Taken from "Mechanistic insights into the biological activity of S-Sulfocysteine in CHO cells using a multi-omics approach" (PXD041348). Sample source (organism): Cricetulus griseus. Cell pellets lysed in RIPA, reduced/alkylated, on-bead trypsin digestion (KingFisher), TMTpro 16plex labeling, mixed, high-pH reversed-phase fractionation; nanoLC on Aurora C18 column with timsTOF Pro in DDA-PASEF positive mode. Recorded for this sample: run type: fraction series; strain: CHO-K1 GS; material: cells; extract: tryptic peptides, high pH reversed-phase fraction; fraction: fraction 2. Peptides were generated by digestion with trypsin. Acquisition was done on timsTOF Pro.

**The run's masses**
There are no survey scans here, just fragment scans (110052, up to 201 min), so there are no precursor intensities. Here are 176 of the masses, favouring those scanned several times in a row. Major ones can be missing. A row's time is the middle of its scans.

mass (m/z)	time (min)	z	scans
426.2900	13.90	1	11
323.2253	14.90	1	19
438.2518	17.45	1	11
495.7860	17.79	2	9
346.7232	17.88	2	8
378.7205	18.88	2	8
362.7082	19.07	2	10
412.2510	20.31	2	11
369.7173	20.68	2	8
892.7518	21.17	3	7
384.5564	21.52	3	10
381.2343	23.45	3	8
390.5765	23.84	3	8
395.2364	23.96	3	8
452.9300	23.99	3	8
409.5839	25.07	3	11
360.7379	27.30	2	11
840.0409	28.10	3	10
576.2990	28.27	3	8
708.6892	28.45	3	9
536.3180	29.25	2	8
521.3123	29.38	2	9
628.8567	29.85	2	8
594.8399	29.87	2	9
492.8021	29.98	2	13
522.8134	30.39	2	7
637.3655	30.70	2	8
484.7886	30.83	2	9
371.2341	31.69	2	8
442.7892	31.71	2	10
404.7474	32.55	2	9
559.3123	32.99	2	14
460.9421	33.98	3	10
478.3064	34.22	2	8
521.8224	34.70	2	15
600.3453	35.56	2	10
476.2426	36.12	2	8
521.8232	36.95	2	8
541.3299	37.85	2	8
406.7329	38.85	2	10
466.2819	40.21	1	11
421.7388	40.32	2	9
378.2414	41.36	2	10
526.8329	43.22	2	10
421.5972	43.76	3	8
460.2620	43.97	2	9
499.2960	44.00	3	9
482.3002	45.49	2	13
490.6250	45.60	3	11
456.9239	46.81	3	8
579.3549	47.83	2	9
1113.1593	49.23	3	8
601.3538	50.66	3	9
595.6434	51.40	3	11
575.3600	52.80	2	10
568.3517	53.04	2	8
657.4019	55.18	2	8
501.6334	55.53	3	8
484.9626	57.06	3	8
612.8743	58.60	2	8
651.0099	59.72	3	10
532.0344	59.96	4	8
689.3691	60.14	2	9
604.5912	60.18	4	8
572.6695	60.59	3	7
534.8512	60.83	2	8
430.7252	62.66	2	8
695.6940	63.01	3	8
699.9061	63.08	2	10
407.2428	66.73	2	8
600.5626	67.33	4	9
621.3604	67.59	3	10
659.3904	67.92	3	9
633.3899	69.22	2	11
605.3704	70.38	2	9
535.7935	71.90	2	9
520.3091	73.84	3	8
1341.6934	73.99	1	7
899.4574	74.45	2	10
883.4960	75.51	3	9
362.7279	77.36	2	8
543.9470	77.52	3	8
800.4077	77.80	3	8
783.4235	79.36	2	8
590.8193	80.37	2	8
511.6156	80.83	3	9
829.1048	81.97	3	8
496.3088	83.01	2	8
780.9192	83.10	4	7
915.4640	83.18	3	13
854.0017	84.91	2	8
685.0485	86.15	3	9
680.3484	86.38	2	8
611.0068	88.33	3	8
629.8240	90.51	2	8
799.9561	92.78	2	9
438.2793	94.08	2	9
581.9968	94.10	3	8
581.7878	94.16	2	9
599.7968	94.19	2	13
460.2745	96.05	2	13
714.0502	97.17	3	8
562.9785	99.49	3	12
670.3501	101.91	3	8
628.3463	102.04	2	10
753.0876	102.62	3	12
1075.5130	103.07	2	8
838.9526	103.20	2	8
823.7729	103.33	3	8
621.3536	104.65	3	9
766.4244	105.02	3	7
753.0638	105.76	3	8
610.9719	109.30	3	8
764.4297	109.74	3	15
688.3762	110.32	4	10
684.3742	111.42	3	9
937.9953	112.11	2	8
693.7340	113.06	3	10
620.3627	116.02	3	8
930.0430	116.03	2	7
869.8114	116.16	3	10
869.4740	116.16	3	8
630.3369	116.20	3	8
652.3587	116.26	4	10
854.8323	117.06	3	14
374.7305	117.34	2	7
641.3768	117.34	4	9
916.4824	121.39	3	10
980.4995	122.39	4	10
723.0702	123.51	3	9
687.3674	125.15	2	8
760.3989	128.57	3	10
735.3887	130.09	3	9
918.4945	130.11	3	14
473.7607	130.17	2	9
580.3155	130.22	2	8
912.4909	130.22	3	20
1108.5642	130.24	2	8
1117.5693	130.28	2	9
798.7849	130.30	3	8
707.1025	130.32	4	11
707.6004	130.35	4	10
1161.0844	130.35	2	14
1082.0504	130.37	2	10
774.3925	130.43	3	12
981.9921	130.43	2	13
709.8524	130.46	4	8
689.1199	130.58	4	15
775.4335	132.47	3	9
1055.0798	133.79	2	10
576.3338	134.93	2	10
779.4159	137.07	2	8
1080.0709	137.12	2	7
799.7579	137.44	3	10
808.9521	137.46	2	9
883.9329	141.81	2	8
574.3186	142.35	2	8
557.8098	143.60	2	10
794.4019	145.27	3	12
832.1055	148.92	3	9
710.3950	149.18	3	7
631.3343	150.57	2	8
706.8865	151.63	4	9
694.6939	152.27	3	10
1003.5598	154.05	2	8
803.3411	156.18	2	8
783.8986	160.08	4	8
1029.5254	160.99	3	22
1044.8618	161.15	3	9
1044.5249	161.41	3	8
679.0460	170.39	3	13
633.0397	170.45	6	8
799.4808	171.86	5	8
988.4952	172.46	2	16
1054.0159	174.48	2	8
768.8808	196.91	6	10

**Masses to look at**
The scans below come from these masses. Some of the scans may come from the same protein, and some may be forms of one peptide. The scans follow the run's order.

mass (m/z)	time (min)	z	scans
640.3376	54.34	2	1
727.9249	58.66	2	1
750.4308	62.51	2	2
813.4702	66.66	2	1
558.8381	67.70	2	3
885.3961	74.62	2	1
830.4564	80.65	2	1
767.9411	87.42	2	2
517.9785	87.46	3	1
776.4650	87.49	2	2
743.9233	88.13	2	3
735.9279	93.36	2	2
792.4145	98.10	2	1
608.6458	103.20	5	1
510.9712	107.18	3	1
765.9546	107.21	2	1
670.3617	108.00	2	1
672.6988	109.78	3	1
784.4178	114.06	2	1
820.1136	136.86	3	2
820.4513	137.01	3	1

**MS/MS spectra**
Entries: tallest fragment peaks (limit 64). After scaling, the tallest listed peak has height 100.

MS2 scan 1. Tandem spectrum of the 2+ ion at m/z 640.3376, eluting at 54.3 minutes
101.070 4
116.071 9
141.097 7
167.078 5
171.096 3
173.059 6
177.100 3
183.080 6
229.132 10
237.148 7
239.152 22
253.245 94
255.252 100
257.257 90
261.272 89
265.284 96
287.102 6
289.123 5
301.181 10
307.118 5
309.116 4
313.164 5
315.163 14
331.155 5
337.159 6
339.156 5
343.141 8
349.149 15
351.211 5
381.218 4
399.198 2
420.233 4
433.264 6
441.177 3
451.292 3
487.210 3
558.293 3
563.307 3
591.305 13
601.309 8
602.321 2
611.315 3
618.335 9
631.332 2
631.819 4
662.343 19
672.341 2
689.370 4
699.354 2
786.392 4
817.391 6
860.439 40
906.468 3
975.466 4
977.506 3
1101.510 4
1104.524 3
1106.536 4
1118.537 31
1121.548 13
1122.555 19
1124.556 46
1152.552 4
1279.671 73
Annotation:
101.07 → Imm-Q
420.23 → b1
563.31 → a3
591.31 → b3
601.31 → y5-NH3
618.34 → y5
631.33 → parent-H2O++
631.82 → parent-NH3++
662.34 → b4
672.34 → y6-NH3
689.37 → y6
786.39 → y7-NH3
860.44 → y8
906.47 → b6
977.51 → b7
1279.67 → parent
Proposed sequence: [TMTpro]-DGNAPFAQR [high]

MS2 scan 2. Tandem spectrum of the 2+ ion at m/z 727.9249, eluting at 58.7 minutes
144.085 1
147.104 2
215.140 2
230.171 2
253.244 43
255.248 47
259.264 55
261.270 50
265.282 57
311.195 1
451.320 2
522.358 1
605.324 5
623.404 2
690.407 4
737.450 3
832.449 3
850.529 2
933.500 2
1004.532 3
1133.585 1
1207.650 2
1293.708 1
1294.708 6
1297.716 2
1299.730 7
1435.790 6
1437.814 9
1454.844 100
Annotation:
451.32 → y1
522.36 → y2
605.32 → b3
623.40 → y3
737.45 → y4
832.45 → b5
850.53 → y5
933.50 → b6
1004.53 → b7
1454.84 → parent
Proposed sequence: [TMTpro]-GNEINTAK[TMTpro] [high]

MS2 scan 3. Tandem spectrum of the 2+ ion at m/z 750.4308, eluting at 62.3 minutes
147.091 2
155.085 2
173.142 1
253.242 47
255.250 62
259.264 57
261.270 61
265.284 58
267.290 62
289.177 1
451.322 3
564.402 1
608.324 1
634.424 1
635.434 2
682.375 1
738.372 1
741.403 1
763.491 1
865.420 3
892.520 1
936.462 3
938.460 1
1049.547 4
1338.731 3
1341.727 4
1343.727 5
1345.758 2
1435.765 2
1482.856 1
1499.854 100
Annotation:
451.32 → y1
564.40 → y2
608.32 → b3
635.43 → y3
763.49 → y4
865.42 → b5
936.46 → b6
1049.55 → b7
1499.85 → parent
Proposed sequence: [TMTpro]-SESEQALK[TMTpro] [low]; alternatively [TMTpro]-SNTEEALK[TMTpro] [very low]
The evidence is split between these peptides.

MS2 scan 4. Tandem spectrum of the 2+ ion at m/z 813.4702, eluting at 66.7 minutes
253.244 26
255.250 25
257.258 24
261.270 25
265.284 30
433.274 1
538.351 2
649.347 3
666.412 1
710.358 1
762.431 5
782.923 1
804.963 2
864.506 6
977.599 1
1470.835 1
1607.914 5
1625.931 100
Annotation:
433.27 → b1
538.35 → y2
649.35 → b3
666.41 → y3
762.43 → b4
804.96 → parent-NH3++
864.51 → y5
977.60 → y6
1625.93 → parent
Proposed sequence: [TMTpro]-QSELPTQSK[TMTpro] [high]

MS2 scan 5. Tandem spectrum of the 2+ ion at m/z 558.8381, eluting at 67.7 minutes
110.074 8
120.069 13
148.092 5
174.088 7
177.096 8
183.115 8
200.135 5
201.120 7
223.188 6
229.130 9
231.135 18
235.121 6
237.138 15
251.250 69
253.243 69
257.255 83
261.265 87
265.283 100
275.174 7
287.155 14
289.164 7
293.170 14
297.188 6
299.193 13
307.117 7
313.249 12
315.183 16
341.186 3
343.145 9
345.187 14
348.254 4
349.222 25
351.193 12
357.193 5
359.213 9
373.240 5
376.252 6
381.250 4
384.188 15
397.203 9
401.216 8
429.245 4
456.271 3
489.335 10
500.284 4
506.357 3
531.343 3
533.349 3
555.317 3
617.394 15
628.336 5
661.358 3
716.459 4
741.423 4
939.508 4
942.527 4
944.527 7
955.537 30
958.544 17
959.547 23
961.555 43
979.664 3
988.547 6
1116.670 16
Annotation:
348.25 → a1
376.25 → b1
384.19 → y3-NH3
401.22 → y3
489.34 → b2
500.28 → y4
617.39 → b3
628.34 → y5
716.46 → b4
741.42 → y6
1116.67 → parent
Proposed sequence: [TMTpro]-ALQVPER [high]

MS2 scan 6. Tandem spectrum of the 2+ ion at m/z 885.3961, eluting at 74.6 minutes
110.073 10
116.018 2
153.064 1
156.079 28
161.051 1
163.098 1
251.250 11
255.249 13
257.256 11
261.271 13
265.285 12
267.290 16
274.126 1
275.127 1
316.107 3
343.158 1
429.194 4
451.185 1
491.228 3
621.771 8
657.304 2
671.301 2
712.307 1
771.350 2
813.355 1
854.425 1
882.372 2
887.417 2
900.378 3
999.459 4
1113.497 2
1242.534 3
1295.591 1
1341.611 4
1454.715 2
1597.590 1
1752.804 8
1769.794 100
Annotation:
110.07 → Imm-H
156.08 → y1
316.11 → y2
429.19 → y3
657.30 → y5
712.31 → b3
771.35 → y6
813.36 → b4
882.37 → b5-H2O
900.38 → b5
999.46 → b6
1113.50 → b7
1242.53 → b8
1341.61 → b9
1454.72 → b10
1769.79 → parent
Proposed sequence: [TMTpro]-SC[Carbamidomethyl]C[Carbamidomethyl]TSVNEVIC[Carbamidomethyl]H [very high]

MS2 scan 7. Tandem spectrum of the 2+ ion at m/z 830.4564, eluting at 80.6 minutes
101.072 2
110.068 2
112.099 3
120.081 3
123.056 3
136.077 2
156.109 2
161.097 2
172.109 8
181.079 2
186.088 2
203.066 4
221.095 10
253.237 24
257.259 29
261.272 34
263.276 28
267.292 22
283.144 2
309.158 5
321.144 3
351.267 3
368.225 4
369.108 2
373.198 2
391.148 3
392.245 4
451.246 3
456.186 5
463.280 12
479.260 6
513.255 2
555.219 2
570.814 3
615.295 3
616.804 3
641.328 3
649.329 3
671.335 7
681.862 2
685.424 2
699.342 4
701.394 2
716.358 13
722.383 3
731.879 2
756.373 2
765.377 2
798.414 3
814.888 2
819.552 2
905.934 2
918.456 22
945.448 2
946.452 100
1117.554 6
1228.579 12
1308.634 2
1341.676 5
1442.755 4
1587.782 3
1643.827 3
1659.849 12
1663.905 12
Annotation: none made
Proposed sequence: none found

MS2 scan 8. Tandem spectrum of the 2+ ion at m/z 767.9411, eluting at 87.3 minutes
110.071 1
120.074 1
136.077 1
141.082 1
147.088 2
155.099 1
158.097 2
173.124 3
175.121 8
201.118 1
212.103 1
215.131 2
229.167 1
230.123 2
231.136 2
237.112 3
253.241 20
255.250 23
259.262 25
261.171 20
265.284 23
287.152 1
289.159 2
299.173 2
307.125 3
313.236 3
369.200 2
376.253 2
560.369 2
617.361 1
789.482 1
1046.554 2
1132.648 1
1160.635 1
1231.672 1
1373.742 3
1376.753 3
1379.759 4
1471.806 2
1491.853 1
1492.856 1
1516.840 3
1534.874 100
Annotation:
175.12 → y1
376.25 → b1
560.37 → b3
617.36 → y5
789.48 → b5
1046.55 → y9
1132.65 → b8
1534.87 → parent
Proposed sequence: [TMTpro]-AIATQELTVER [high]

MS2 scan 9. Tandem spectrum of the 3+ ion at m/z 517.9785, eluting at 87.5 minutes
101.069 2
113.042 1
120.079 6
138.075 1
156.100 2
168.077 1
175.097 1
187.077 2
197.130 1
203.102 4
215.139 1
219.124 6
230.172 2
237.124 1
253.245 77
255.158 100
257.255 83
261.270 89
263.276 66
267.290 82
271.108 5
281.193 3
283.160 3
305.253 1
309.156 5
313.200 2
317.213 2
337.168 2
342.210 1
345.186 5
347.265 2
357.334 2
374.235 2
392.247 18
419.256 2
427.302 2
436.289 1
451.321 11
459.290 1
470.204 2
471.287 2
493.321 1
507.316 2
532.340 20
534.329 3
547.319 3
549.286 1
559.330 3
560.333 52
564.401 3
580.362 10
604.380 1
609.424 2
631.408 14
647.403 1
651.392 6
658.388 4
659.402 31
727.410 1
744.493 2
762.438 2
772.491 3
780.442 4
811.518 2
Annotation:
392.25 → b1
451.32 → y1
471.29 → b2-H2O
532.34 → a3
560.33 → b3
580.36 → y2
631.41 → a4
651.39 → y3
659.40 → b4
744.49 → a5
762.44 → y4-H2O
772.49 → b5
780.44 → y4
Proposed sequence: [TMTpro]-SPAVLEAEK[TMTpro] [very high]

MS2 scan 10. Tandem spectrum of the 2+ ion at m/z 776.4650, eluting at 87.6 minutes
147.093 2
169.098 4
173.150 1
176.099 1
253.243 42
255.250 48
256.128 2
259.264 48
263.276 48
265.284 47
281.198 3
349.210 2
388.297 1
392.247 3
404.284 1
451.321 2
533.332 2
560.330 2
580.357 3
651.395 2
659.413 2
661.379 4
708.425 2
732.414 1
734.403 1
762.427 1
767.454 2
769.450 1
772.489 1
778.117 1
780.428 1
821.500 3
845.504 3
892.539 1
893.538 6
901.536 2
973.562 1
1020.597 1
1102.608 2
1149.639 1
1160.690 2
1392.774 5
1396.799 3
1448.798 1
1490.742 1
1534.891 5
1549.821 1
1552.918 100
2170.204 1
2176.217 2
The same neutral mass as scan 9, in a different charge state and at about the same time. The peaks in common include that scan's b1, b3, b4, b5, y1, y2, y3 and y4.
Annotation:
392.25 → b1
451.32 → y1
560.33 → b3
580.36 → y2
651.40 → y3
659.41 → b4
762.43 → y4-H2O
767.45 → parent-H2O++
772.49 → b5
780.43 → y4
893.54 → y5
901.54 → b6
1160.69 → y8
Proposed sequence: [TMTpro]-SPAVLEAEK[TMTpro] [high]

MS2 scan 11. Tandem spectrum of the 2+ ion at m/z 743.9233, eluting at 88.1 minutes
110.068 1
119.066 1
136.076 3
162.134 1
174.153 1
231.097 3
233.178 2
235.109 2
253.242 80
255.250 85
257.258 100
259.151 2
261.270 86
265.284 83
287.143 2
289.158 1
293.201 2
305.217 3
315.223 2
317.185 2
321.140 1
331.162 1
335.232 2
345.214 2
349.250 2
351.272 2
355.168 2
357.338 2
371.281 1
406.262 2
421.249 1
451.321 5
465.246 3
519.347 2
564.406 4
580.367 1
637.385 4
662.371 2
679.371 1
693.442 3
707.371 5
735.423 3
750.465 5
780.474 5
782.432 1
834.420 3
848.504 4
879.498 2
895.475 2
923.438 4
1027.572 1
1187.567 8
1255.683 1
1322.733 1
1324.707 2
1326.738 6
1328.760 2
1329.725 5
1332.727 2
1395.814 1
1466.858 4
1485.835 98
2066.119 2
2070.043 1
Annotation:
451.32 → y1
465.25 → b1
564.41 → y2
679.37 → a3
693.44 → y3
707.37 → b3
735.42 → parent-NH3++
780.47 → y4
923.44 → b5
Proposed sequence: [TMTpro]-C[Carbamidomethyl]EISELK[TMTpro] [high]

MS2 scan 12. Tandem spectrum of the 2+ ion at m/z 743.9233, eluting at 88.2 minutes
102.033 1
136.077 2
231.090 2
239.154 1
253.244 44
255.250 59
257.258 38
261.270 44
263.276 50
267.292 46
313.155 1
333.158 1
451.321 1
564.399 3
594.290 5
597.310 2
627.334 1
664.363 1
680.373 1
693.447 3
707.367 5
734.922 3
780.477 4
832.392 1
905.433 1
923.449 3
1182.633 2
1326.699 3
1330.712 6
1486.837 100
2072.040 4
Same precursor as scan 11 and at about the same time. Shared peaks include that scan's b3, b5, y1, y2, y3 and y4.
Annotation:
451.32 → y1
564.40 → y2
594.29 → b2
693.45 → y3
707.37 → b3
734.92 → parent-H2O++
780.48 → y4
905.43 → b5-H2O
923.45 → b5
1486.84 → parent
Proposed sequence: [TMTpro]-C[Carbamidomethyl]EISELK[TMTpro] [high]

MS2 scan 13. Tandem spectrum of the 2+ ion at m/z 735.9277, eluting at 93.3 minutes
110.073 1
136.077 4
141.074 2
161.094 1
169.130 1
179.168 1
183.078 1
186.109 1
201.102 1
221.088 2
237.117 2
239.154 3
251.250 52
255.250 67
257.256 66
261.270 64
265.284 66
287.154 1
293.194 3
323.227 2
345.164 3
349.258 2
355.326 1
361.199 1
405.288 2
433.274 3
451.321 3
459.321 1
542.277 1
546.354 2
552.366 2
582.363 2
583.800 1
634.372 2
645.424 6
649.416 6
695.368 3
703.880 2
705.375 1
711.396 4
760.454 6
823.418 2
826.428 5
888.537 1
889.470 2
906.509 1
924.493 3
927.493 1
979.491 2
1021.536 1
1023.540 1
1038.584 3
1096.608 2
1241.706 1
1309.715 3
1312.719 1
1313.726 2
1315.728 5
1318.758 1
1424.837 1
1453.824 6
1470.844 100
Annotation:
433.27 → b1
451.32 → y1
546.35 → b2
582.36 → y2
645.42 → b3
711.40 → y3
760.45 → b4
826.43 → y4
1038.58 → y6
1470.84 → parent
Proposed sequence: [TMTpro]-QLVDEMK[TMTpro] [high]

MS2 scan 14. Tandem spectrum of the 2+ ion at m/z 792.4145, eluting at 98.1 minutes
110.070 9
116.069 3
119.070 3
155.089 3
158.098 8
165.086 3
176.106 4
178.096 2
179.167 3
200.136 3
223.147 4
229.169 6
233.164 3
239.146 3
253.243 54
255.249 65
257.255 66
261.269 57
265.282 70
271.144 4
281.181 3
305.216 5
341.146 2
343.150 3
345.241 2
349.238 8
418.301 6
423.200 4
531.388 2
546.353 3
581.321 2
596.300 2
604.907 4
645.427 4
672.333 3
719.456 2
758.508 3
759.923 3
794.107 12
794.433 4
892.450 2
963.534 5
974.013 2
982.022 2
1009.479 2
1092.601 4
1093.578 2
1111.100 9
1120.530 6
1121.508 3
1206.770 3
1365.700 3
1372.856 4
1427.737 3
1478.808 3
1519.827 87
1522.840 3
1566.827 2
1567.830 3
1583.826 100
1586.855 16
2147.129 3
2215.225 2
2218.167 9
Annotation:
305.22 → tag ion
418.30 → b1
531.39 → b2
672.33 → y6-CH4SO
719.46 → b4
963.53 → b6
1583.83 → parent
Proposed sequence: [TMTpro]-LLSTEDIEGM[Oxidation]R [high]

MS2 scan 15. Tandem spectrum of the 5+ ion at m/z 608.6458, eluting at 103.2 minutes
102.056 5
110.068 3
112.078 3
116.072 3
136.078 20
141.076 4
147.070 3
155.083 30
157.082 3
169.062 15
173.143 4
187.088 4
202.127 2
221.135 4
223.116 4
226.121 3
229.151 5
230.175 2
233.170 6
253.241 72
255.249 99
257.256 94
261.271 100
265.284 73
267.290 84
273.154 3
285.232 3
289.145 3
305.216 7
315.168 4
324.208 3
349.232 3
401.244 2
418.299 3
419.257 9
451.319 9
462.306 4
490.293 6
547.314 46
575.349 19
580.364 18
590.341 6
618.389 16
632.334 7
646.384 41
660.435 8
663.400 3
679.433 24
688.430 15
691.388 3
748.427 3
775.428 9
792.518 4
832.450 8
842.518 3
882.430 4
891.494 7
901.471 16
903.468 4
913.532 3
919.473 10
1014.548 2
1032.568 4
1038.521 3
Annotation: none made
Proposed sequence: no confident match
Some peaks fit a peptide that may have been co-isolated: [TMTpro]-NAGVEGSLIVEK[TMTpro] [z=3] - y1 451.32, b2 490.29, b3 547.31, y2 580.36, b4 646.38, y3 679.43, b5 775.43, y4 792.52, b6 832.45, b8 1032.57

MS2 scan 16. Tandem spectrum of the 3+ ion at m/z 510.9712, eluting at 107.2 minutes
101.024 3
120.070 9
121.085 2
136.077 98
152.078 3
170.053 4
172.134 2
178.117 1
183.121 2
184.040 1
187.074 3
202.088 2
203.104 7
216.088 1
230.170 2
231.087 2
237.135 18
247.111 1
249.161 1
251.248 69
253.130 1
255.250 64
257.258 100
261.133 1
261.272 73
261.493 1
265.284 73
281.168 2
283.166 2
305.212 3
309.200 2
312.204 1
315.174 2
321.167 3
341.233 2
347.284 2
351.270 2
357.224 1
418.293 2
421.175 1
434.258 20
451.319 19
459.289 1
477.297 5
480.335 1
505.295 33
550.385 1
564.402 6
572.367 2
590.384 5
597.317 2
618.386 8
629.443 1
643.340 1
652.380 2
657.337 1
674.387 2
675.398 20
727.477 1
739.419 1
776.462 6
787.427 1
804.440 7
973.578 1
Annotation:
136.08 → Imm-Y
305.21 → tag ion
434.26 → b1
451.32 → y1
477.30 → a2
505.30 → b2
564.40 → y2
590.38 → a3
618.39 → b3
675.40 → b4
727.48 → y3
804.44 → b5
Proposed sequence: [TMTpro]-EALGEYLK[TMTpro] [very high]

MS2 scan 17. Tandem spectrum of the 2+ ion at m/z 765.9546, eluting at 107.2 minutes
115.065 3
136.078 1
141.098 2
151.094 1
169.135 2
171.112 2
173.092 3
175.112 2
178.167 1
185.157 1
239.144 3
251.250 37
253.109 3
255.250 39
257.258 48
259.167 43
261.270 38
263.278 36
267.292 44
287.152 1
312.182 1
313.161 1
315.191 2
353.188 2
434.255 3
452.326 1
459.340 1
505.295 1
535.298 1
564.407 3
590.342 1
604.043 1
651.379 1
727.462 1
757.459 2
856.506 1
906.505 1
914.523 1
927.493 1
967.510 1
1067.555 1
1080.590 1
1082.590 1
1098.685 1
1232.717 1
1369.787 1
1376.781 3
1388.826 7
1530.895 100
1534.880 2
Same neutral mass as scan 16, in a different charge state and at about the same time. Shared peaks include scan 16's b1, b2, y2 and y3.
Annotation:
136.08 → Imm-Y
434.26 → b1
505.30 → b2
564.41 → y2
727.46 → y3
856.51 → y4
967.51 → b6
1080.59 → b7
1530.90 → parent
Proposed sequence: [TMTpro]-EALGEYLK[TMTpro] [high]

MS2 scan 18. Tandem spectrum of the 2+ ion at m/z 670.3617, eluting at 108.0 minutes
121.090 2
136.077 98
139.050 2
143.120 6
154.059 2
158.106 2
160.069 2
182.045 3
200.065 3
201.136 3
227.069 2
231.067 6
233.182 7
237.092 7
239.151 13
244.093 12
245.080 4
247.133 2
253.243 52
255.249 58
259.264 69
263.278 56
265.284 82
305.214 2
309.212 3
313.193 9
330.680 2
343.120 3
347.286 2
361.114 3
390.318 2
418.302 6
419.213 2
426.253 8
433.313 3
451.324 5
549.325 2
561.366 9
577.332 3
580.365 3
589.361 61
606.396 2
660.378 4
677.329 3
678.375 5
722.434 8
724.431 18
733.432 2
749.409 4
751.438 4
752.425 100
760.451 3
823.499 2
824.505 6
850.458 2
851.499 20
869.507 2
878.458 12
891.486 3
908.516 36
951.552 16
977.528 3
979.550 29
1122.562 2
Annotation:
136.08 → Imm-Y
244.09 → y2-H2O
245.08 → y2-NH3
305.21 → tag ion
418.30 → b1
561.37 → a3
589.36 → b3
724.43 → a4
752.43 → b4
823.50 → a5
851.50 → b5
891.49 → b6-NH3
908.52 → b6
951.55 → a7
979.55 → b7
Proposed sequence: [TMTpro]-LGNYVGAVQD [very high]

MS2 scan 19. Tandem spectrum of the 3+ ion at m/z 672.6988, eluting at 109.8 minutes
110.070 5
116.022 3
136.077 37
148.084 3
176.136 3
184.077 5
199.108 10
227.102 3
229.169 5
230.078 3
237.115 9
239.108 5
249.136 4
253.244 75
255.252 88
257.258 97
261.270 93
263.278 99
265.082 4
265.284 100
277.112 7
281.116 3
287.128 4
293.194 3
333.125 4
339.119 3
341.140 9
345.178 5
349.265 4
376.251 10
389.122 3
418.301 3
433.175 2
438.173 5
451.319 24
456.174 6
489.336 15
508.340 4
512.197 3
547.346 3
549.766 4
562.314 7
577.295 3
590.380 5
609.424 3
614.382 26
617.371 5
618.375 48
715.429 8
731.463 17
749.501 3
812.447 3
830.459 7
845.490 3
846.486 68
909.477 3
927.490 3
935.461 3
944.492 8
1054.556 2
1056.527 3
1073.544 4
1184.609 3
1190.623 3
Annotation:
136.08 → Imm-Y
376.25 → b1
451.32 → y1
456.17 → internal DPEN
489.34 → b2
577.30 → y7-NH3++
590.38 → a3
614.38 → y2
618.38 → b3
715.43 → y3
731.46 → b4
812.45 → y4-H2O
830.46 → y4
846.49 → b5
944.49 → y5
1054.56 → b7-H2O
1056.53 → y6-NH3
1073.54 → y6
Proposed sequence: [TMTpro]-ALELDPENDTYK[TMTpro] [very high]

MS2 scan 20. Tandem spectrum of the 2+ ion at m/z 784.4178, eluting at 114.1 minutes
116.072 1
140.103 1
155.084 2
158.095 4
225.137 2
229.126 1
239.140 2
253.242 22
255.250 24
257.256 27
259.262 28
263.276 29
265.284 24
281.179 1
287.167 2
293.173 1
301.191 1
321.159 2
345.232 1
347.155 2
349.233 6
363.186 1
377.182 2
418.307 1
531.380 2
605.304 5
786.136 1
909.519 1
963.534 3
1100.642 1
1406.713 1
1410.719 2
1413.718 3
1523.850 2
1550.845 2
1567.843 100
Annotation:
158.10 → y1-NH3
363.19 → y3
531.38 → b2
605.30 → y5
963.53 → b6
Proposed sequence: [TMTpro]-LLSTEDIEGMR [high]

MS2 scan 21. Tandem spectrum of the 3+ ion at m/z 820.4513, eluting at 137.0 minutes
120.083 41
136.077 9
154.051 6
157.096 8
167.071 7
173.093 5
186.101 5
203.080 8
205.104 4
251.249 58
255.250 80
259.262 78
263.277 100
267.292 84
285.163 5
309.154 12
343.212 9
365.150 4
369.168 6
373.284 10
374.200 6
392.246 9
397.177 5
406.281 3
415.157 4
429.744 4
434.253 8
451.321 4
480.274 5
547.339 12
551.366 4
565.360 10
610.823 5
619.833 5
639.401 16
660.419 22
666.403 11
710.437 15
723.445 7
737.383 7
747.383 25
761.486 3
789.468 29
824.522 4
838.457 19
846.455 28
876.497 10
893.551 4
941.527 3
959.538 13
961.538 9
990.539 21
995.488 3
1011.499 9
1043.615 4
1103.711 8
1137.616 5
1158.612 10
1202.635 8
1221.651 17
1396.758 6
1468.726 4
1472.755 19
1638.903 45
Annotation:
136.08 → Imm-Y
392.25 → b1
451.32 → y1
639.40 → y3
710.44 → y4
747.38 → b4
846.46 → b5
941.53 → b6-H2O
959.54 → b6
1043.62 → y7
1472.76 → b11
Proposed sequence: [TMTpro]-SPEEVLQAEQGYLASTK[TMTpro] at M+1 [very high]

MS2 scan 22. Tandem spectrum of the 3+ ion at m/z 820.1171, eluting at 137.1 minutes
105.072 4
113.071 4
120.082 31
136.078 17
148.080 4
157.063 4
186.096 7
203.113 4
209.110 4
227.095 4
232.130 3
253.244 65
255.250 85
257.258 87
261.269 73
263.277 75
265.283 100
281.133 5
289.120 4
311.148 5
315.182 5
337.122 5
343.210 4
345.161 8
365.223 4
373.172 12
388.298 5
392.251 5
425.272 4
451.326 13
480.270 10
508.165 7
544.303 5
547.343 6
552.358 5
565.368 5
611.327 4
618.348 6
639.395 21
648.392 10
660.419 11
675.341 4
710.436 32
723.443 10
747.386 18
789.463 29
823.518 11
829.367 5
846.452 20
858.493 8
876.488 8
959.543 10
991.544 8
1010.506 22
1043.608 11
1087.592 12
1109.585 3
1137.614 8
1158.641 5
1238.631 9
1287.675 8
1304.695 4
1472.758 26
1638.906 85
Annotation:
136.08 → Imm-Y
392.25 → b1
451.33 → y1
552.36 → y2
618.35 → b3
639.40 → y3
710.44 → y4
747.39 → b4
823.52 → y5
846.45 → b5
959.54 → b6
1043.61 → y7
1087.59 → b7
1158.64 → b8
1287.68 → b9
1472.76 → b11
Proposed sequence: [TMTpro]-SPEEVLQAEQGYLASTK[TMTpro] [very high]

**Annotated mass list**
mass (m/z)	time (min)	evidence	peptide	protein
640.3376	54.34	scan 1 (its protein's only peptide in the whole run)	[TMTpro]-DGNAPFAQR	Cytochrome c oxidase assembly factor 3 (G3HLY8) (rests on one peptide)
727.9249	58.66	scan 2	[TMTpro]-GNEINTAK[TMTpro]	Smchd1
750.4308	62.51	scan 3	[TMTpro]-SESEQALK[TMTpro] (uncertain)	Metap1, if the peptide is right
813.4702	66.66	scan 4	[TMTpro]-QSELPTQSK[TMTpro]	Cnot11
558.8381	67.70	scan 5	[TMTpro]-ALQVPER	Smchd1
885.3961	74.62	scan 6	[TMTpro]-SC[Carbamidomethyl]C[Carbamidomethyl]TSVNEVIC[Carbamidomethyl]H	Metap1
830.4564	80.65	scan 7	no label	-
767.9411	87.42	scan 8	[TMTpro]-AIATQELTVER	Ahsa2p
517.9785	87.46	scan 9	[TMTpro]-SPAVLEAEK[TMTpro]	Ahsa2p
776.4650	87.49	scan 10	[TMTpro]-SPAVLEAEK[TMTpro]	Ahsa2p
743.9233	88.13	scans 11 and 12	[TMTpro]-C[Carbamidomethyl]EISELK[TMTpro]	Ahsa2p
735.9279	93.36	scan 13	[TMTpro]-QLVDEMK[TMTpro]	Smchd1
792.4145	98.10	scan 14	[TMTpro]-LLSTEDIEGM[Oxidation]R	Metap1
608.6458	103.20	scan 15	no label	-
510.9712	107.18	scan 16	[TMTpro]-EALGEYLK[TMTpro]	Ahsa2p
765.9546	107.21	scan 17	[TMTpro]-EALGEYLK[TMTpro]	Ahsa2p
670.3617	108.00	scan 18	[TMTpro]-LGNYVGAVQD	Sgta
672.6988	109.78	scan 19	[TMTpro]-ALELDPENDTYK[TMTpro]	Sgta
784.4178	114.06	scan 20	[TMTpro]-LLSTEDIEGMR	Metap1
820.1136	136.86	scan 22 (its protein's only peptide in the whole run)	[TMTpro]-SPEEVLQAEQGYLASTK[TMTpro]	Tsr3 (rests on one peptide)
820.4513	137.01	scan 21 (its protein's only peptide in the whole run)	[TMTpro]-SPEEVLQAEQGYLASTK[TMTpro] at M+1	Tsr3 (rests on one peptide)

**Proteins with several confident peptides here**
- Scans 2, 5 and 13: 3 peptides of Structural maintenance of chromosomes flexible hinge domain-containing protein 1 (Smchd1, A0A9J7F898). These scans cover residues 41-47, 356-363 and 1646-1652 of its 2003 residues.
- Scans 6, 14 and 20: 2 peptides of Methionine aminopeptidase (Metap1, A0A8C2LI40). These scans cover residues 130-140 and 192-203 of its 386 residues. Scan 3 may belong here too.
- Scans 8, 9, 10, 11, 12, 16 and 17: 4 peptides of Activator of 90 kDa heat shock protein ATPase homolog 2 isoform X3 (Ahsa2p, A0A9J7EV46). These scans cover residues 56-62, 146-153, 169-179 and 233-241 of its 333 residues.
- Scans 18 and 19: 2 peptides of Small glutamine-rich tetratricopeptide repeat-containing protein alpha (Sgta, A0A9J7G5B3). These scans cover residues 139-148 and 186-197 of its 315 residues.